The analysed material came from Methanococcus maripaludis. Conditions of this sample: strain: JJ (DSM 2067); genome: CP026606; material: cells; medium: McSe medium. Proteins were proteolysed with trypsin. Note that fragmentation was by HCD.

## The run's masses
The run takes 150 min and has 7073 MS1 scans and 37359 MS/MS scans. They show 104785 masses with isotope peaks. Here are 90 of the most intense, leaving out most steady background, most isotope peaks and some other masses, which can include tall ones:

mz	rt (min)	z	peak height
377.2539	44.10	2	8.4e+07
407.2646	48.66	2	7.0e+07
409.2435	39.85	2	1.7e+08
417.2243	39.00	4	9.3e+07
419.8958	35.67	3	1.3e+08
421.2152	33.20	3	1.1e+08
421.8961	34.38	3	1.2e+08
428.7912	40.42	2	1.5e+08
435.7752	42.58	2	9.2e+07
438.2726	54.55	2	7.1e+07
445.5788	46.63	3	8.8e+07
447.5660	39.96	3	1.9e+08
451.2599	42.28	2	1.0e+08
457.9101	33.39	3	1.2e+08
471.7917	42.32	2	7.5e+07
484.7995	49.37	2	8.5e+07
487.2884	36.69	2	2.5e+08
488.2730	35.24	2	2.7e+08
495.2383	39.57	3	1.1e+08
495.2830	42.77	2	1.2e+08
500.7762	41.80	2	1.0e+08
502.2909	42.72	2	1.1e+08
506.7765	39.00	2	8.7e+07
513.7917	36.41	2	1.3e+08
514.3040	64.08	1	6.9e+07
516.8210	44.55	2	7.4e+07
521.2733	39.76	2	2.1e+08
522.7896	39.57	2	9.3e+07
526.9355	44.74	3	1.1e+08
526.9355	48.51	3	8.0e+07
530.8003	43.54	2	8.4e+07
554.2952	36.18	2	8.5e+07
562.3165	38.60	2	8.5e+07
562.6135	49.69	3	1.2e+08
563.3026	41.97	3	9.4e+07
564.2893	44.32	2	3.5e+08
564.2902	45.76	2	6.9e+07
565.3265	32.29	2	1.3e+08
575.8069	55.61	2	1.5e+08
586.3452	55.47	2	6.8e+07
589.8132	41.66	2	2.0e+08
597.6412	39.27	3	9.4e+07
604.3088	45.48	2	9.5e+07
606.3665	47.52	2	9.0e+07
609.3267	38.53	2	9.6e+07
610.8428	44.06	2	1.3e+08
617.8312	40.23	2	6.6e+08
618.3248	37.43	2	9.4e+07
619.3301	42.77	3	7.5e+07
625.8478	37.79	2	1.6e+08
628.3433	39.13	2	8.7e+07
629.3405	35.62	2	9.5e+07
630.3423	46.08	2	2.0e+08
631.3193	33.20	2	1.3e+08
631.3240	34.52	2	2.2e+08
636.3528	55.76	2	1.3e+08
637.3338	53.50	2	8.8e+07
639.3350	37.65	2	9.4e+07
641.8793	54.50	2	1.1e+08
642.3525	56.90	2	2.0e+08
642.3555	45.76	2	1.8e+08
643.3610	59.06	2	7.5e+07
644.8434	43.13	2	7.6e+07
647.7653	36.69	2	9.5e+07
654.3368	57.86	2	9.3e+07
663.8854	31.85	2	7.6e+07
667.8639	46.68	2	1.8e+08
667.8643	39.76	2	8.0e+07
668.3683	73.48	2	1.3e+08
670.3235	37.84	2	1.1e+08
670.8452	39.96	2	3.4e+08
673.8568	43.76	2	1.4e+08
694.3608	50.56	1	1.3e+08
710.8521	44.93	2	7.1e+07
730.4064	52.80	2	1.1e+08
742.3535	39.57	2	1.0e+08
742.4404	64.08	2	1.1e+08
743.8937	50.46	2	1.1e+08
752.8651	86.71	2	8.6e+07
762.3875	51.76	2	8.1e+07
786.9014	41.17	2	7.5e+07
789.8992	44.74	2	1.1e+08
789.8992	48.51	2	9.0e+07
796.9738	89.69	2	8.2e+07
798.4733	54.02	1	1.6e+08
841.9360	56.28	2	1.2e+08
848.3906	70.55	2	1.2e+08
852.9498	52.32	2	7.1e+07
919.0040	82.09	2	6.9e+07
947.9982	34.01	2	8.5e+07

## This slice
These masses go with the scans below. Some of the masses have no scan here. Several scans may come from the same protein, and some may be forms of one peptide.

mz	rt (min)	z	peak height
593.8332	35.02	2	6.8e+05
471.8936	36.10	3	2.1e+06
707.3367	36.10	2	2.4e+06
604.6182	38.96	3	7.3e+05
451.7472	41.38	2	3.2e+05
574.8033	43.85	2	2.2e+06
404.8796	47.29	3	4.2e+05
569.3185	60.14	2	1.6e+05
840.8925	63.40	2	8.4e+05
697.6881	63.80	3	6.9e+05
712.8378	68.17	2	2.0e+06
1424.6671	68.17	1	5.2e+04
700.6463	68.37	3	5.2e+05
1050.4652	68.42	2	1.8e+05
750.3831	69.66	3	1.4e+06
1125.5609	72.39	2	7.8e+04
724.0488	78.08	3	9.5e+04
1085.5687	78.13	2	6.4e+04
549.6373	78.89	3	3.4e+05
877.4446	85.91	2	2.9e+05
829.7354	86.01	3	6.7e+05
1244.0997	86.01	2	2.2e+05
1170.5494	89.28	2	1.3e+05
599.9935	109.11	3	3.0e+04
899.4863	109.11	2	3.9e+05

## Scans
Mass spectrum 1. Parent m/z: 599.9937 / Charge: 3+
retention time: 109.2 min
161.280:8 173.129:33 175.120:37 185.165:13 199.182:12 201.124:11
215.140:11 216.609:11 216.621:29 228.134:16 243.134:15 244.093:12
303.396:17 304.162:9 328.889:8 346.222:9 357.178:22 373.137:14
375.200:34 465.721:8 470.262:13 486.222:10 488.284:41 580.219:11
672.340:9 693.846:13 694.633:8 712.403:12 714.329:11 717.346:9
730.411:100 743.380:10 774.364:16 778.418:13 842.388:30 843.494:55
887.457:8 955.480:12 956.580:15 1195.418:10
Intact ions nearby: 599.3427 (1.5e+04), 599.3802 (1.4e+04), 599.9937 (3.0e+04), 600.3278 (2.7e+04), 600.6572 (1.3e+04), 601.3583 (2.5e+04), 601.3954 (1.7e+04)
Likeliest peptide: INEIDEQLIELIAER (99%)
Source protein: Chorismate mutase (H0S71_07900, A0A7J9S4T3)
Peak assignments: 175.120 = y1 | 304.162 = y2 | 375.200 = y3 | 488.284 = y4 | 730.411 = y6 | 843.494 = y7 | 956.580 = y8 | 228.134 = b2 | 357.178 = b3 | 470.262 = b4 | 714.329 = b6 | 842.388 = b7 | 955.480 = b8 | 712.403 = y6-H2O | 215.140 = EI-CO internal | 243.134 = EI internal | 244.093 = NE internal | 373.137 = DEQ internal | 486.222 = IDEQ internal

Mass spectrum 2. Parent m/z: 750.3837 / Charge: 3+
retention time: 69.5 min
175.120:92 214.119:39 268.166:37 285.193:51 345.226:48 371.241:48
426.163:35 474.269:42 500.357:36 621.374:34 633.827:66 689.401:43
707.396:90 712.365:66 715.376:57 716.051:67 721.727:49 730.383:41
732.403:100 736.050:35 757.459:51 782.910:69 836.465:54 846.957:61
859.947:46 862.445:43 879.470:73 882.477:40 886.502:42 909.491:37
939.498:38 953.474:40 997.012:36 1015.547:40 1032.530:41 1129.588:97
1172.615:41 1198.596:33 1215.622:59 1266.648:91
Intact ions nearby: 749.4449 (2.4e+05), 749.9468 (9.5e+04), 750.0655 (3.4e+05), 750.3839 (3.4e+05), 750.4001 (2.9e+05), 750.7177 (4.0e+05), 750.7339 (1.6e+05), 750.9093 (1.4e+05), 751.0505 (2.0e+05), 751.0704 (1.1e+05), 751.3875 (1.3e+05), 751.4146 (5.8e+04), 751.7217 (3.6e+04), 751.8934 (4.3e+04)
Likeliest peptide: not identified

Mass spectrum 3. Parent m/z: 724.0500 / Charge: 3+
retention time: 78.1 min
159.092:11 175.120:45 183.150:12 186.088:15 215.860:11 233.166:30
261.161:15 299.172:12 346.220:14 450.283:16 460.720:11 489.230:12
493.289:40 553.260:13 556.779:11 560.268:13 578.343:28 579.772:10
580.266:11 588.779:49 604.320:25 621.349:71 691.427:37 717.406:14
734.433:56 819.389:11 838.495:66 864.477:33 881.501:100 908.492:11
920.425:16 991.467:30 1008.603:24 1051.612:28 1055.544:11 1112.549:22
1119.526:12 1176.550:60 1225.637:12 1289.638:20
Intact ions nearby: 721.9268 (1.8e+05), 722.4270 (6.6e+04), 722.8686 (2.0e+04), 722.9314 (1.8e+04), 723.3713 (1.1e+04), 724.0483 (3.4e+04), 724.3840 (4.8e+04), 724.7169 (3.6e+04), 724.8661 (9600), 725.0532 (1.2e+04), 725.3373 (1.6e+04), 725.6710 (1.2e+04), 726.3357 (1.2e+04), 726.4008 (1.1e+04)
Likeliest peptide: AAFM(ox)RPETAQGIFIQFK(carb)R (90%)
Source protein: Glycine--tRNA ligase (glyS, Q6M0Q7)
Peak assignments: 175.120 = y1 | 346.220 = y2 | 493.289 = y3 | 621.349 = y4 | 734.433 = y5 | 881.501 = y6 | 1051.612 = y8 | 819.389 = b7 | 920.425 = b8 | 460.720 = b8²⁺ | 991.467 = b9 | 1119.526 = b10 | 560.268 = b10²⁺ | 1176.550 = b11 | 588.779 = b11²⁺ | 1289.638 = b12 | 604.320 = y4-NH3 | 717.406 = y5-NH3 | 864.477 = y6-NH3 | 1112.549 = b11-CH4SO | 579.772 = b11-H2O²⁺ | 580.266 = b11-NH3²⁺ | 1225.637 = b12-CH4SO | 186.088 = QG internal | 233.166 = IF-CO internal | 261.161 = IF internal | 299.172 = QGI internal

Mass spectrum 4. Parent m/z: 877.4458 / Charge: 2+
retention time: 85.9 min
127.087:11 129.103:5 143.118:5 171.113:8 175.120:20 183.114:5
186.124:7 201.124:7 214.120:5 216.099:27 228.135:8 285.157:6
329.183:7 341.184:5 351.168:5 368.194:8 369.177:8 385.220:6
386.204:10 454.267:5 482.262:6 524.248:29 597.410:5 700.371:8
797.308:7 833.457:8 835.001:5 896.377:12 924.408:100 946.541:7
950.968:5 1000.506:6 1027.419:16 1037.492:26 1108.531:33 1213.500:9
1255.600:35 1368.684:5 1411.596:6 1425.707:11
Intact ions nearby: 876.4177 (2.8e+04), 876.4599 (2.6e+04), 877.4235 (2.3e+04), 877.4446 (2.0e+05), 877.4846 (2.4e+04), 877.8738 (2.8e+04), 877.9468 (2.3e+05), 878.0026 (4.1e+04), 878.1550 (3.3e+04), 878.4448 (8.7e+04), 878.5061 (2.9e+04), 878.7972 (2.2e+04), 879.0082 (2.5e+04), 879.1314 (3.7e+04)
Likeliest peptide: TNLGLFALPSTDYGER (99%)
Source protein: Phosphoribosylformylglycinamidine synthase subunit PurQ (purL_3, A0A2L1CAD5)
Peak assignments: 175.120 = y1 | 524.248 = y4 | 924.408 = y8 | 1037.492 = y9 | 1108.531 = y10 | 1255.600 = y11 | 1368.684 = y12 | 1425.707 = y13 | 216.099 = b2 | 329.183 = b3 | 386.204 = b4 | 368.194 = b4-H2O | 369.177 = b4-NH3 | 482.262 = b5-NH3 | 700.371 = b7-NH3 | 143.118 = LG-CO internal | 171.113 = LG internal | 228.135 = NL internal | 285.157 = NLG internal

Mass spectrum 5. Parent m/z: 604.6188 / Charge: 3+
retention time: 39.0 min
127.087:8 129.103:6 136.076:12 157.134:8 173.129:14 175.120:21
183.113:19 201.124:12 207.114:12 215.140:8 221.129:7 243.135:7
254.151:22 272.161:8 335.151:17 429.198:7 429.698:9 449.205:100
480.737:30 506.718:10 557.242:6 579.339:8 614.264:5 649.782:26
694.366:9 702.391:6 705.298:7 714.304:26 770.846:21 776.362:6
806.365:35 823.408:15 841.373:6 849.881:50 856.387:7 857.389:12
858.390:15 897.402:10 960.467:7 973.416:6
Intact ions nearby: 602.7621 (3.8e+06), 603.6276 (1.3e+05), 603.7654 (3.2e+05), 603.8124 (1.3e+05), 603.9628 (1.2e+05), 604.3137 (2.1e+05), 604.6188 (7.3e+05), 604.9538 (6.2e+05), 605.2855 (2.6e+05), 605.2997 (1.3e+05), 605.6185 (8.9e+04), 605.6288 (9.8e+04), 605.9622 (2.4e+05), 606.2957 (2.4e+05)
Likeliest peptide: ISALEANTN(deam)NRYEC(cam)R (98%)
Source protein: Phosphoribosylformylglycinamidine synthase subunit PurQ (purL_3, A0A2L1CAD5)
Peak assignments: 175.120 = y1 | 335.151 = y2 | 897.402 = y6 | 449.205 = y6²⁺ | 506.718 = y7²⁺ | 557.242 = y8²⁺ | 614.264 = y9²⁺ | 649.782 = y10²⁺ | 714.304 = y11²⁺ | 770.846 = y12²⁺ | 806.365 = y13²⁺ | 849.881 = y14²⁺ | 201.124 = b2 | 272.161 = b3 | 705.298 = y11-H2O²⁺ | 841.373 = y14-NH3²⁺ | 183.113 = b2-H2O | 254.151 = b3-H2O | 173.129 = a2 | 215.140 = LE-CO internal | 243.135 = LE internal | 136.076 = Y immonium

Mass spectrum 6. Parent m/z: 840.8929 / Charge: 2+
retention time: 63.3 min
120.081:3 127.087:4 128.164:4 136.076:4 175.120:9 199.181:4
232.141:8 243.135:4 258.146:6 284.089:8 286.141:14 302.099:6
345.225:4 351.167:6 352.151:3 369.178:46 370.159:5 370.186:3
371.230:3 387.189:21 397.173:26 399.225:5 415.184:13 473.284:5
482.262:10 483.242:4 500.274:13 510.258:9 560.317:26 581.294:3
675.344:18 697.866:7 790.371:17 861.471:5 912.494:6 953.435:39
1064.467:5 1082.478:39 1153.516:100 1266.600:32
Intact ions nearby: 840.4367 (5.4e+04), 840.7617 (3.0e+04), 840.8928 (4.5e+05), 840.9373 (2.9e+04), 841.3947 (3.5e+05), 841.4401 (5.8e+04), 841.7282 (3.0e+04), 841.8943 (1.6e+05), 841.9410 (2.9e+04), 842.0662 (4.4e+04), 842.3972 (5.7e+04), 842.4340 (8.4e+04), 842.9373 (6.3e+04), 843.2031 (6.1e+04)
Likeliest peptide: EN(deam)GLIAEYDDSGAIGR (95%)
Source protein: Glycine--tRNA ligase (glyS, Q6M0Q7)
Peak assignments: 175.120 = y1 | 232.141 = y2 | 345.225 = y3 | 473.284 = y5 | 560.317 = y6 | 675.344 = y7 | 790.371 = y8 | 953.435 = y9 | 1082.478 = y10 | 1153.516 = y11 | 1266.600 = y12 | 302.099 = b3 | 415.184 = b4 | 1064.467 = y10-H2O | 284.089 = b3-H2O | 397.173 = b4-H2O | 510.258 = b5-H2O | 581.294 = b6-H2O | 387.189 = a4 | 286.141 = N(deam)GL internal | 399.225 = N(deam)GLI internal | 136.076 = Y immonium

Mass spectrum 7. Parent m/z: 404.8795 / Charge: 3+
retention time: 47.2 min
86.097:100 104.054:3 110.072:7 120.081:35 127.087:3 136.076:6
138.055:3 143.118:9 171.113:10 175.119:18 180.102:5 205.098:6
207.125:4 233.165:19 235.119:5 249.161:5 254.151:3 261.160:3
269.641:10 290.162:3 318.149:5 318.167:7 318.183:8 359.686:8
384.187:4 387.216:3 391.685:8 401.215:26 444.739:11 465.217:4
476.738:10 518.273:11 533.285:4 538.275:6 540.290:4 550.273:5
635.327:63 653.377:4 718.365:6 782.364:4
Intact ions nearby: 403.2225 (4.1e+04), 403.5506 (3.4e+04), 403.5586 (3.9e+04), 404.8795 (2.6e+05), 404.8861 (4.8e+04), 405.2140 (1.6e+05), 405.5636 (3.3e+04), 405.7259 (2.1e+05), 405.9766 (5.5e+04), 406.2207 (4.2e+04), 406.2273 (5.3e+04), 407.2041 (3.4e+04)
Likeliest peptide: IFGLM(ox)PHPER (99%)
Source protein: Phosphoribosylformylglycinamidine synthase subunit PurQ (purL_3, A0A2L1CAD5)
Peak assignments: 175.119 = y1 | 401.215 = y3 | 538.275 = y4 | 269.641 = y4²⁺ | 635.327 = y5 | 318.167 = y5²⁺ | 782.364 = y6 | 391.685 = y6²⁺ | 476.738 = y8²⁺ | 550.273 = y9²⁺ | 261.160 = b2 | 318.183 = b3 | 384.187 = y3-NH3 | 718.365 = y6-CH4SO | 359.686 = y6-CH4SO²⁺ | 444.739 = y8-CH4SO²⁺ | 518.273 = y9-CH4SO²⁺ | 233.165 = a2 | 143.118 = GL-CO internal | 171.113 = GL internal | 205.098 = FG internal | 207.125 = PH-CO internal | 235.119 = PH internal | 318.149 = GLM(ox) internal | 465.217 = FGLM(ox) internal | 86.097 = L/I immonium | 104.054 = M immonium | 110.072 = H immonium | 120.081 = F immonium

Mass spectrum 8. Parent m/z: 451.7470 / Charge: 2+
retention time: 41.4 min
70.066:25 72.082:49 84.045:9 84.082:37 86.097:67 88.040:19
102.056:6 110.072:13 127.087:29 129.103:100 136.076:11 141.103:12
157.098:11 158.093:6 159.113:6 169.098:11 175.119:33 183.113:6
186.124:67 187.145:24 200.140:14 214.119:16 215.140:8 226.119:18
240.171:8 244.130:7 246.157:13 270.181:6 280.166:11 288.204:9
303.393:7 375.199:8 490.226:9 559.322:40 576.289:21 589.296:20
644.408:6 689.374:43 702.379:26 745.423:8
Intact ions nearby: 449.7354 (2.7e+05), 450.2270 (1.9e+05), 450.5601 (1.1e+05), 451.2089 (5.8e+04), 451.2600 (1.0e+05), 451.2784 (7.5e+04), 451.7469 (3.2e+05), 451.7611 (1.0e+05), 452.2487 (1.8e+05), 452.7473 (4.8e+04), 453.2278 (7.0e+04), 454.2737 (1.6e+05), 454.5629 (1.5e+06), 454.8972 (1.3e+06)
Likeliest peptide: NVINTWR (90%)
Source protein: Glycine--tRNA ligase (glyS, Q6M0Q7)
Peak assignments: 175.119 = y1 | 576.289 = y4 | 689.374 = y5 | 214.119 = b2 | 158.093 = y1-NH3 | 186.124 = a2 | 72.082 = V immonium | 86.097 = L/I immonium

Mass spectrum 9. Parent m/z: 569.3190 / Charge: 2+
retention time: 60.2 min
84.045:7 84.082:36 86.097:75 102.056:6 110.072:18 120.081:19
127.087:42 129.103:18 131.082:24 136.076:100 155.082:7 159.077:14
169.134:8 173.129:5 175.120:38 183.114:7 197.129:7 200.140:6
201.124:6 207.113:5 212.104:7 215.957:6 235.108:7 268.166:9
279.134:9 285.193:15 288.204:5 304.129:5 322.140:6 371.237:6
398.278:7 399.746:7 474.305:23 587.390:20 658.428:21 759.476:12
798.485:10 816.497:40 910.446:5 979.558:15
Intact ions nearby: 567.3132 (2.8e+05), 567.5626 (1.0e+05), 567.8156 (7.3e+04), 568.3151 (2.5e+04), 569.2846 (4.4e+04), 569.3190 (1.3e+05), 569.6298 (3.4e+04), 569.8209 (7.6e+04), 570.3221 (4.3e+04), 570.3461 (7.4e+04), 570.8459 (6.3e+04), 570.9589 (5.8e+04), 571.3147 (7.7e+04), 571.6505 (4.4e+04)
Likeliest peptide: SAYGTALSVIR (99%)
Source protein: Putative methylthioribose-1-phosphate isomerase (mtnA, A0A7J9NRI5)
Peak assignments: 175.120 = y1 | 288.204 = y2 | 474.305 = y4 | 587.390 = y5 | 658.428 = y6 | 759.476 = y7 | 816.497 = y8 | 979.558 = y9 | 159.077 = b2 | 322.140 = b3 | 285.193 = y5-H2O²⁺ | 371.237 = y7-H2O²⁺ | 798.485 = y8-H2O | 399.746 = y8-H2O²⁺ | 304.129 = b3-H2O | 131.082 = a2 | 173.129 = LS-CO internal | 183.114 = LS-H2O internal | 201.124 = LS internal | 207.113 = AY-CO internal | 235.108 = AY internal | 86.097 = L/I immonium | 136.076 = Y immonium

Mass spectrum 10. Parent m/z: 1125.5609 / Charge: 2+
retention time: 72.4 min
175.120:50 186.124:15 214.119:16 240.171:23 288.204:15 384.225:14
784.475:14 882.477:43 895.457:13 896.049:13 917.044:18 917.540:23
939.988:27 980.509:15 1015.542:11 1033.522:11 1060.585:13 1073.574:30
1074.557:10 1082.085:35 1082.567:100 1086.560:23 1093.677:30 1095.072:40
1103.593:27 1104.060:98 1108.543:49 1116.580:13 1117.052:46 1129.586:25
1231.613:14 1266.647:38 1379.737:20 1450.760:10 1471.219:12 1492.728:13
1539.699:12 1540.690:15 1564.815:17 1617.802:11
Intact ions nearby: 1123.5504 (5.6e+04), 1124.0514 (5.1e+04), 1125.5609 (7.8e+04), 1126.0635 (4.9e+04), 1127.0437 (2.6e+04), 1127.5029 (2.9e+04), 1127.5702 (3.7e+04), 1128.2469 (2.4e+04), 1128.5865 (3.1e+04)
Likeliest peptide: none found

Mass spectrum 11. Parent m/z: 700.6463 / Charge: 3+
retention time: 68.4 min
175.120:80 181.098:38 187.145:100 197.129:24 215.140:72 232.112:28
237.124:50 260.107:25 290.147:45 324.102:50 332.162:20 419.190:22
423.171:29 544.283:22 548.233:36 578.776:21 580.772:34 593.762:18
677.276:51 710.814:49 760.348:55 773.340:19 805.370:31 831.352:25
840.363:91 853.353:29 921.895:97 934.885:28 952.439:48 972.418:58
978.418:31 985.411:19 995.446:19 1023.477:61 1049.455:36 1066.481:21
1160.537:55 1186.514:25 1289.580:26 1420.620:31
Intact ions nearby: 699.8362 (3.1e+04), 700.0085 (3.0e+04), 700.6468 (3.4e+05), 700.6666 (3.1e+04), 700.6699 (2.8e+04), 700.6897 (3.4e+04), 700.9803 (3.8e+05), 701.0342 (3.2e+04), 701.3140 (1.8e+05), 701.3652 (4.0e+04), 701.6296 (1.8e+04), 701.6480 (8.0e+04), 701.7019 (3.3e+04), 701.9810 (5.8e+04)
Likeliest peptide: ITYC(cam)VMEHAFKE(cam)DEDR (15%); alternatively ITYC(cam)VMEHAFK(cam)EDEDR (15%); alternatively ITYC(cam)VMEHAFKED(cam)EDR (5%)
The peaks do not settle the modification site.
Source protein: Glycine--tRNA ligase (glyS, Q6M0Q7), if the peptide is right
Peak assignments, taking the likeliest candidate: 175.120 = y1 | 290.147 = y2 | 419.190 = y3 | 995.446 = y7 | 1066.481 = y8 | 215.140 = b2 | 831.352 = y6-NH3 | 978.418 = y7-NH3 | 1049.455 = y8-NH3 | 1186.514 = y9-NH3 | 593.762 = y9-NH3²⁺ | 773.340 = y12-NH3²⁺ | 853.353 = y13-NH3²⁺ | 934.885 = y14-NH3²⁺ | 985.411 = y15-NH3²⁺ | 197.129 = b2-H2O | 187.145 = a2 | 423.171 = YC(cam)V internal

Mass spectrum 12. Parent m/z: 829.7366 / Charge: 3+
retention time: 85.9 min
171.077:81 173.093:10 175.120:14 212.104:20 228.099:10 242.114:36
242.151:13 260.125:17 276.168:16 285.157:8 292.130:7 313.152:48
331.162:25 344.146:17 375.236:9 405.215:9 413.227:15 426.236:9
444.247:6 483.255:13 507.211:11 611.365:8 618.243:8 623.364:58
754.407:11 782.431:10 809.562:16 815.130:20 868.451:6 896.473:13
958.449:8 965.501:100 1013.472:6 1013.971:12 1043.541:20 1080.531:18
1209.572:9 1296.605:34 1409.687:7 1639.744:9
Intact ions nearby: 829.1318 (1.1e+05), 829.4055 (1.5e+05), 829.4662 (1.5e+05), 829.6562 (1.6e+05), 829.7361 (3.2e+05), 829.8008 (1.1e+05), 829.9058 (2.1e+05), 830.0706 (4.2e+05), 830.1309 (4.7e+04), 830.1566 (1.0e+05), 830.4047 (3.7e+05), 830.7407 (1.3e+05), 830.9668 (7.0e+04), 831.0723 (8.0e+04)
Likeliest peptide: SATAIQYLDDISEDPNMPIHTR (99%)
Source protein: UPF0147 protein H0S71_02625 (H0S71_02625, A0A2L1CCC4)
Peak assignments: 175.120 = y1 | 276.168 = y2 | 413.227 = y3 | 623.364 = y5 | 754.407 = y6 | 868.451 = y7 | 965.501 = y8 | 483.255 = y8²⁺ | 1080.531 = y9 | 1209.572 = y10 | 1296.605 = y11 | 1409.687 = y12 | 1639.744 = y14 | 958.449 = y16²⁺ | 260.125 = b3 | 331.162 = b4 | 444.247 = b5 | 1013.472 = y17-H2O²⁺ | 1013.971 = y17-NH3²⁺ | 242.114 = b3-H2O | 313.152 = b4-H2O | 426.236 = b5-H2O | 173.093 = AT internal | 212.104 = PN internal | 242.151 = IQ internal | 292.130 = QY internal | 344.146 = LDD internal | 405.215 = IQY internal | 507.211 = YLDD internal

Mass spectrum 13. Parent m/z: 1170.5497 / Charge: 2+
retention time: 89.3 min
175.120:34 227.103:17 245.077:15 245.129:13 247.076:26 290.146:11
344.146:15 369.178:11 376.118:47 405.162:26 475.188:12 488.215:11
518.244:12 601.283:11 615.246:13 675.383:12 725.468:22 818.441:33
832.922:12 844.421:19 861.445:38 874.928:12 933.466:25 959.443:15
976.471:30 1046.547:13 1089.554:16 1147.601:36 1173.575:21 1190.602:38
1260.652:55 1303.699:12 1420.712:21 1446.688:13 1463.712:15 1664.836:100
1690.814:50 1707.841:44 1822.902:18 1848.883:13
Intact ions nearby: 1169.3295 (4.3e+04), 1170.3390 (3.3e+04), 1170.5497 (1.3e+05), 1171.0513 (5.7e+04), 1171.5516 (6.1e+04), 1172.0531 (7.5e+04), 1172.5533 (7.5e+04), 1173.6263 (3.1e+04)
Likeliest peptide: MDEVGTPFC(cam)ITIDGETLK(carb)DR (50%)
Source protein: Glycine--tRNA ligase (glyS, Q6M0Q7), if the peptide is right
Peak assignments: 175.120 = y1 | 290.146 = y2 | 675.383 = y5 | 861.445 = y7 | 976.471 = y8 | 1089.554 = y9 | 1190.602 = y10 | 1303.699 = y11 | 1463.712 = y12 | 1707.841 = y14 | 933.466 = y16²⁺ | 247.076 = b2 | 376.118 = b3 | 475.188 = b4 | 844.421 = y7-NH3 | 959.443 = y8-NH3 | 1173.575 = y10-NH3 | 1446.688 = y12-NH3 | 1690.814 = y14-NH3 | 1848.883 = y16-NH3 | 615.246 = b6-H2O | 245.077 = DE internal | 245.129 = PF internal | 344.146 = DEV internal | 405.162 = PFC(cam) internal | 518.244 = PFC(cam)I internal

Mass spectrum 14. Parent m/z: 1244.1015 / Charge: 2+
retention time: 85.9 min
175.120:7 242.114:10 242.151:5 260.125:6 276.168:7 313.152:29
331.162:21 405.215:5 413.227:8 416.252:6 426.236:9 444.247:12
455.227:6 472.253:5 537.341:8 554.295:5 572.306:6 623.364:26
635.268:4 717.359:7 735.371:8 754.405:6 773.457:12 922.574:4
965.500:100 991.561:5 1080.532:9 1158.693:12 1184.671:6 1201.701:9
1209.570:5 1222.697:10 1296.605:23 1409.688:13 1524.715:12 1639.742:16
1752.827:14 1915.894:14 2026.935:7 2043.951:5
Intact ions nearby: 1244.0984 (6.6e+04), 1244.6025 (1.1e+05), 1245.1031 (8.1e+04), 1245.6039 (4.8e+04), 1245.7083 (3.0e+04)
Same neutral mass as scan 12, at another charge and at about the same time. Recurring here: scan 12's y5, y6, y8, y9, y10, y11, y12 and y14.
Likeliest peptide: SATAIQYLDDISEDPNMPIHTR (99%)
Source protein: UPF0147 protein H0S71_02625 (H0S71_02625, A0A2L1CCC4)
Peak assignments: 175.120 = y1 | 276.168 = y2 | 413.227 = y3 | 623.364 = y5 | 754.405 = y6 | 965.500 = y8 | 1080.532 = y9 | 1209.570 = y10 | 1296.605 = y11 | 1409.688 = y12 | 1524.715 = y13 | 1639.742 = y14 | 1752.827 = y15 | 1915.894 = y16 | 2043.951 = y17 | 260.125 = b3 | 331.162 = b4 | 444.247 = b5 | 572.306 = b6 | 735.371 = b7 | 2026.935 = y17-NH3 | 242.114 = b3-H2O | 313.152 = b4-H2O | 426.236 = b5-H2O | 554.295 = b6-H2O | 717.359 = b7-H2O | 416.252 = a5 | 242.151 = IQ internal | 405.215 = IQY internal

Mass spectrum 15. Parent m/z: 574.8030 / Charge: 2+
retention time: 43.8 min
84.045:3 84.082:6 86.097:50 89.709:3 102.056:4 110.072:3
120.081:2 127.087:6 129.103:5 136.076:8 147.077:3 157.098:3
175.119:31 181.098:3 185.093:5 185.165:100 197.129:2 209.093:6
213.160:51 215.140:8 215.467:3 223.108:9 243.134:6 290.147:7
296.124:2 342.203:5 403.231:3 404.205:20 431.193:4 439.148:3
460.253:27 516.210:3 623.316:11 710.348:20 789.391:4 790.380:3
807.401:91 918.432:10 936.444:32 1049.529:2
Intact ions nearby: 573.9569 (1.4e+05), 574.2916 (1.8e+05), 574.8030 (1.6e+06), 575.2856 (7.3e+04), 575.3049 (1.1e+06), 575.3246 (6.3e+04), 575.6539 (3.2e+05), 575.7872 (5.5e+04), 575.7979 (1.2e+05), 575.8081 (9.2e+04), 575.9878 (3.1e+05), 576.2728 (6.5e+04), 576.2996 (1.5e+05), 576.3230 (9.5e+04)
Likeliest peptide: VIEPSYGIDR (99%)
Source protein: Glycine--tRNA ligase (glyS, Q6M0Q7)
Peak assignments: 175.119 = y1 | 290.147 = y2 | 403.231 = y3 | 460.253 = y4 | 623.316 = y5 | 710.348 = y6 | 807.401 = y7 | 404.205 = y7²⁺ | 936.444 = y8 | 1049.529 = y9 | 213.160 = b2 | 342.203 = b3 | 789.391 = y7-H2O | 790.380 = y7-NH3 | 918.432 = y8-H2O | 185.165 = a2 | 157.098 = PS-CO internal | 185.093 = PS internal | 215.140 = IE-CO internal | 243.134 = IE internal | 84.045 = E-H2O immonium | 86.097 = L/I immonium | 102.056 = E immonium | 136.076 = Y immonium

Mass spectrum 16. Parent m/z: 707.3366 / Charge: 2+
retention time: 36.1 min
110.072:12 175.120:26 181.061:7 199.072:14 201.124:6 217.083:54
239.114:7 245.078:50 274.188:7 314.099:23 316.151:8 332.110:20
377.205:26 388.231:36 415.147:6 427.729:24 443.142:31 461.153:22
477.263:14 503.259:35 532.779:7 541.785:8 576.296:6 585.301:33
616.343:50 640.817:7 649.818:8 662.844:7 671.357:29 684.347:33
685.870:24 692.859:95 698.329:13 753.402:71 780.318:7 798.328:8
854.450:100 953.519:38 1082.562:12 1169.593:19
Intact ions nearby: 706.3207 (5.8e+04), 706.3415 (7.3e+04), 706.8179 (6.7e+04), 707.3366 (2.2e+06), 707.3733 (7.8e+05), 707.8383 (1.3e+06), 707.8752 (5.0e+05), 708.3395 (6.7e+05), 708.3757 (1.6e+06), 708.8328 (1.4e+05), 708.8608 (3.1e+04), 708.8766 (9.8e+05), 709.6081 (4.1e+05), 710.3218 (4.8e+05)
Likeliest peptide: DESEVTHIDNVR (99%)
Source protein: Putative methylthioribose-1-phosphate isomerase (mtnA, A0A7J9NRI5)
Peak assignments: 175.120 = y1 | 274.188 = y2 | 388.231 = y3 | 503.259 = y4 | 616.343 = y5 | 753.402 = y6 | 377.205 = y6²⁺ | 854.450 = y7 | 427.729 = y7²⁺ | 953.519 = y8 | 477.263 = y8²⁺ | 1082.562 = y9 | 541.785 = y9²⁺ | 1169.593 = y10 | 585.301 = y10²⁺ | 649.818 = y11²⁺ | 245.078 = b2 | 332.110 = b3 | 461.153 = b4 | 798.328 = b7 | 532.779 = y9-H2O²⁺ | 576.296 = y10-H2O²⁺ | 640.817 = y11-H2O²⁺ | 314.099 = b3-H2O | 443.142 = b4-H2O | 780.318 = b7-H2O | 217.083 = a2 | 698.329 = precursor-H2O²⁺ | 201.124 = VT internal | 239.114 = TH internal | 316.151 = SEV internal | 110.072 = H immonium

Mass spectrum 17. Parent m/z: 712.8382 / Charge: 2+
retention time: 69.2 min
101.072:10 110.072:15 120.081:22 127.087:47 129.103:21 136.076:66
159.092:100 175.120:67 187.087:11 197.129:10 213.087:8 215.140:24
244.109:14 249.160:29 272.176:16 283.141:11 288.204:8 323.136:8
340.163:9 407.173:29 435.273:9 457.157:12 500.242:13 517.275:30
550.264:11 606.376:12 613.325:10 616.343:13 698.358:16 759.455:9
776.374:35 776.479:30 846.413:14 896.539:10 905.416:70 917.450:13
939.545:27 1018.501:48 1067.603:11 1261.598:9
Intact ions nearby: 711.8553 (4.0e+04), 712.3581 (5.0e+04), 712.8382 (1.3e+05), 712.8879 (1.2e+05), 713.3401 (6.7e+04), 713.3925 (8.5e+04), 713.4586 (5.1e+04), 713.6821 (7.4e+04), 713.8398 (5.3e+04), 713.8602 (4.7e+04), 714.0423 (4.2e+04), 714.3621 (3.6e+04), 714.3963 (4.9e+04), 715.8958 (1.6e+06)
Likeliest peptide: YGWIEC(cam)VGVADR (99%)
Source protein: Glycine--tRNA ligase (glyS, Q6M0Q7)
Peak assignments: 175.120 = y1 | 517.275 = y5 | 616.343 = y6 | 776.374 = y7 | 905.416 = y8 | 1018.501 = y9 | 1261.598 = y11 | 407.173 = b3 | 500.242 = y5-NH3 | 244.109 = GW internal | 136.076 = Y immonium | 159.092 = W immonium

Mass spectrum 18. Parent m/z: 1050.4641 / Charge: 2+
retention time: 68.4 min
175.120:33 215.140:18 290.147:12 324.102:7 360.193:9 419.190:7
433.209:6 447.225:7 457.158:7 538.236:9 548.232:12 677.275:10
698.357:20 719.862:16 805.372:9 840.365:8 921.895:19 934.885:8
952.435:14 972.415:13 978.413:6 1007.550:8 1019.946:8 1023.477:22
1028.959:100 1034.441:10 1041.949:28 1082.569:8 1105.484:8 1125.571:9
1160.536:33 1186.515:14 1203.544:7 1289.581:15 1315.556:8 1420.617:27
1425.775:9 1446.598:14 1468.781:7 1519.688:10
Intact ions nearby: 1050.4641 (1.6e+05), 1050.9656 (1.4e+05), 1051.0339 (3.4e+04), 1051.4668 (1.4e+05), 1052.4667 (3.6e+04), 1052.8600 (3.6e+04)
Likeliest peptide: ITYC(cam)VMEHAFKE(cam)DEDR (30%); alternatively ITYC(cam)VMEHAFK(cam)EDEDR (25%); alternatively ITYC(cam)VMEHAFKED(cam)EDR (15%)
The peaks do not settle the modification site.
Source protein: Glycine--tRNA ligase (glyS, Q6M0Q7), if the peptide is right
Peak assignments, taking the likeliest candidate: 175.120 = y1 | 290.147 = y2 | 419.190 = y3 | 1203.544 = y9 | 215.140 = b2 | 538.236 = b4 | 1034.441 = b8 | 1105.484 = b9 | 978.413 = y7-NH3 | 1186.515 = y9-NH3 | 1315.556 = y10-NH3 | 1446.598 = y11-NH3 | 934.885 = y14-NH3²⁺ | 360.193 = b3-H2O | 1041.949 = precursor-NH3²⁺

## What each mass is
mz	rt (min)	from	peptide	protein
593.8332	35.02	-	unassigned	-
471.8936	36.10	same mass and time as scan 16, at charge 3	DESEVTHIDNVR	mtnA
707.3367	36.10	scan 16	DESEVTHIDNVR	mtnA
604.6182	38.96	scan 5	ISALEANTN(deam)NRYEC(cam)R	Phosphoribosylformylglycinamidine synthase subunit PurQ (A0A2L1CAD5)
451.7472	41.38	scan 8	NVINTWR	glyS
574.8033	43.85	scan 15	VIEPSYGIDR	glyS
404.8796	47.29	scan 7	IFGLM(ox)PHPER	Phosphoribosylformylglycinamidine synthase subunit PurQ (A0A2L1CAD5)
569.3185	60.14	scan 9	SAYGTALSVIR	mtnA
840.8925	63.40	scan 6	EN(deam)GLIAEYDDSGAIGR	glyS
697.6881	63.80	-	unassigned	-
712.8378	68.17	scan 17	YGWIEC(cam)VGVADR	glyS
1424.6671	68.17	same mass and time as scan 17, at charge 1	YGWIEC(cam)VGVADR	glyS
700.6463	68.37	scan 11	ITYC(cam)VMEHAFKE(cam)DEDR (only a guess)	glyS, if the peptide is right
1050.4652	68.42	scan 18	ITYC(cam)VMEHAFKE(cam)DEDR (only a guess)	glyS, if the peptide is right
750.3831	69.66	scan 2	unassigned	-
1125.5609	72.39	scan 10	unassigned	-
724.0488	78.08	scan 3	AAFM(ox)RPETAQGIFIQFK(carb)R	glyS
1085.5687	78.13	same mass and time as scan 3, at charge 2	AAFM(ox)RPETAQGIFIQFK(carb)R	glyS
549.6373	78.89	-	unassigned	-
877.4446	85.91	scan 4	TNLGLFALPSTDYGER	Phosphoribosylformylglycinamidine synthase subunit PurQ (A0A2L1CAD5)
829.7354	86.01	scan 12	SATAIQYLDDISEDPNMPIHTR	UPF0147 protein H0S71_02625 (A0A2L1CCC4)
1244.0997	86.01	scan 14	SATAIQYLDDISEDPNMPIHTR	UPF0147 protein H0S71_02625 (A0A2L1CCC4)
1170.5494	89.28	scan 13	MDEVGTPFC(cam)ITIDGETLK(carb)DR (only a guess)	glyS, if the peptide is right
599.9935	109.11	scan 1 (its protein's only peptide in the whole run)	INEIDEQLIELIAER	Chorismate mutase (A0A7J9S4T3) (rests on one peptide)
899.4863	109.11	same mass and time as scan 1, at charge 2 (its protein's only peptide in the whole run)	INEIDEQLIELIAER	Chorismate mutase (A0A7J9S4T3) (rests on one peptide)

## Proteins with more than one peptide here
- Scans 3, 6, 8, 15 and 17: 5 peptides of Glycine--tRNA ligase (glyS, Q6M0Q7). These scans cover residues 43-49, 156-173, 323-334, 444-453 and 507-522 of its 574 residues. Scans 11, 13 and 18 may belong here too.
- Scans 4, 5 and 7: 3 peptides of Phosphoribosylformylglycinamidine synthase subunit PurQ (purL_3, A0A2L1CAD5). These scans cover residues 105-135 and 219-228 of its 272 residues.
- Scans 9 and 16: 2 peptides of Putative methylthioribose-1-phosphate isomerase (mtnA, A0A7J9NRI5). These scans cover residues 151-161 and 275-286 of its 321 residues.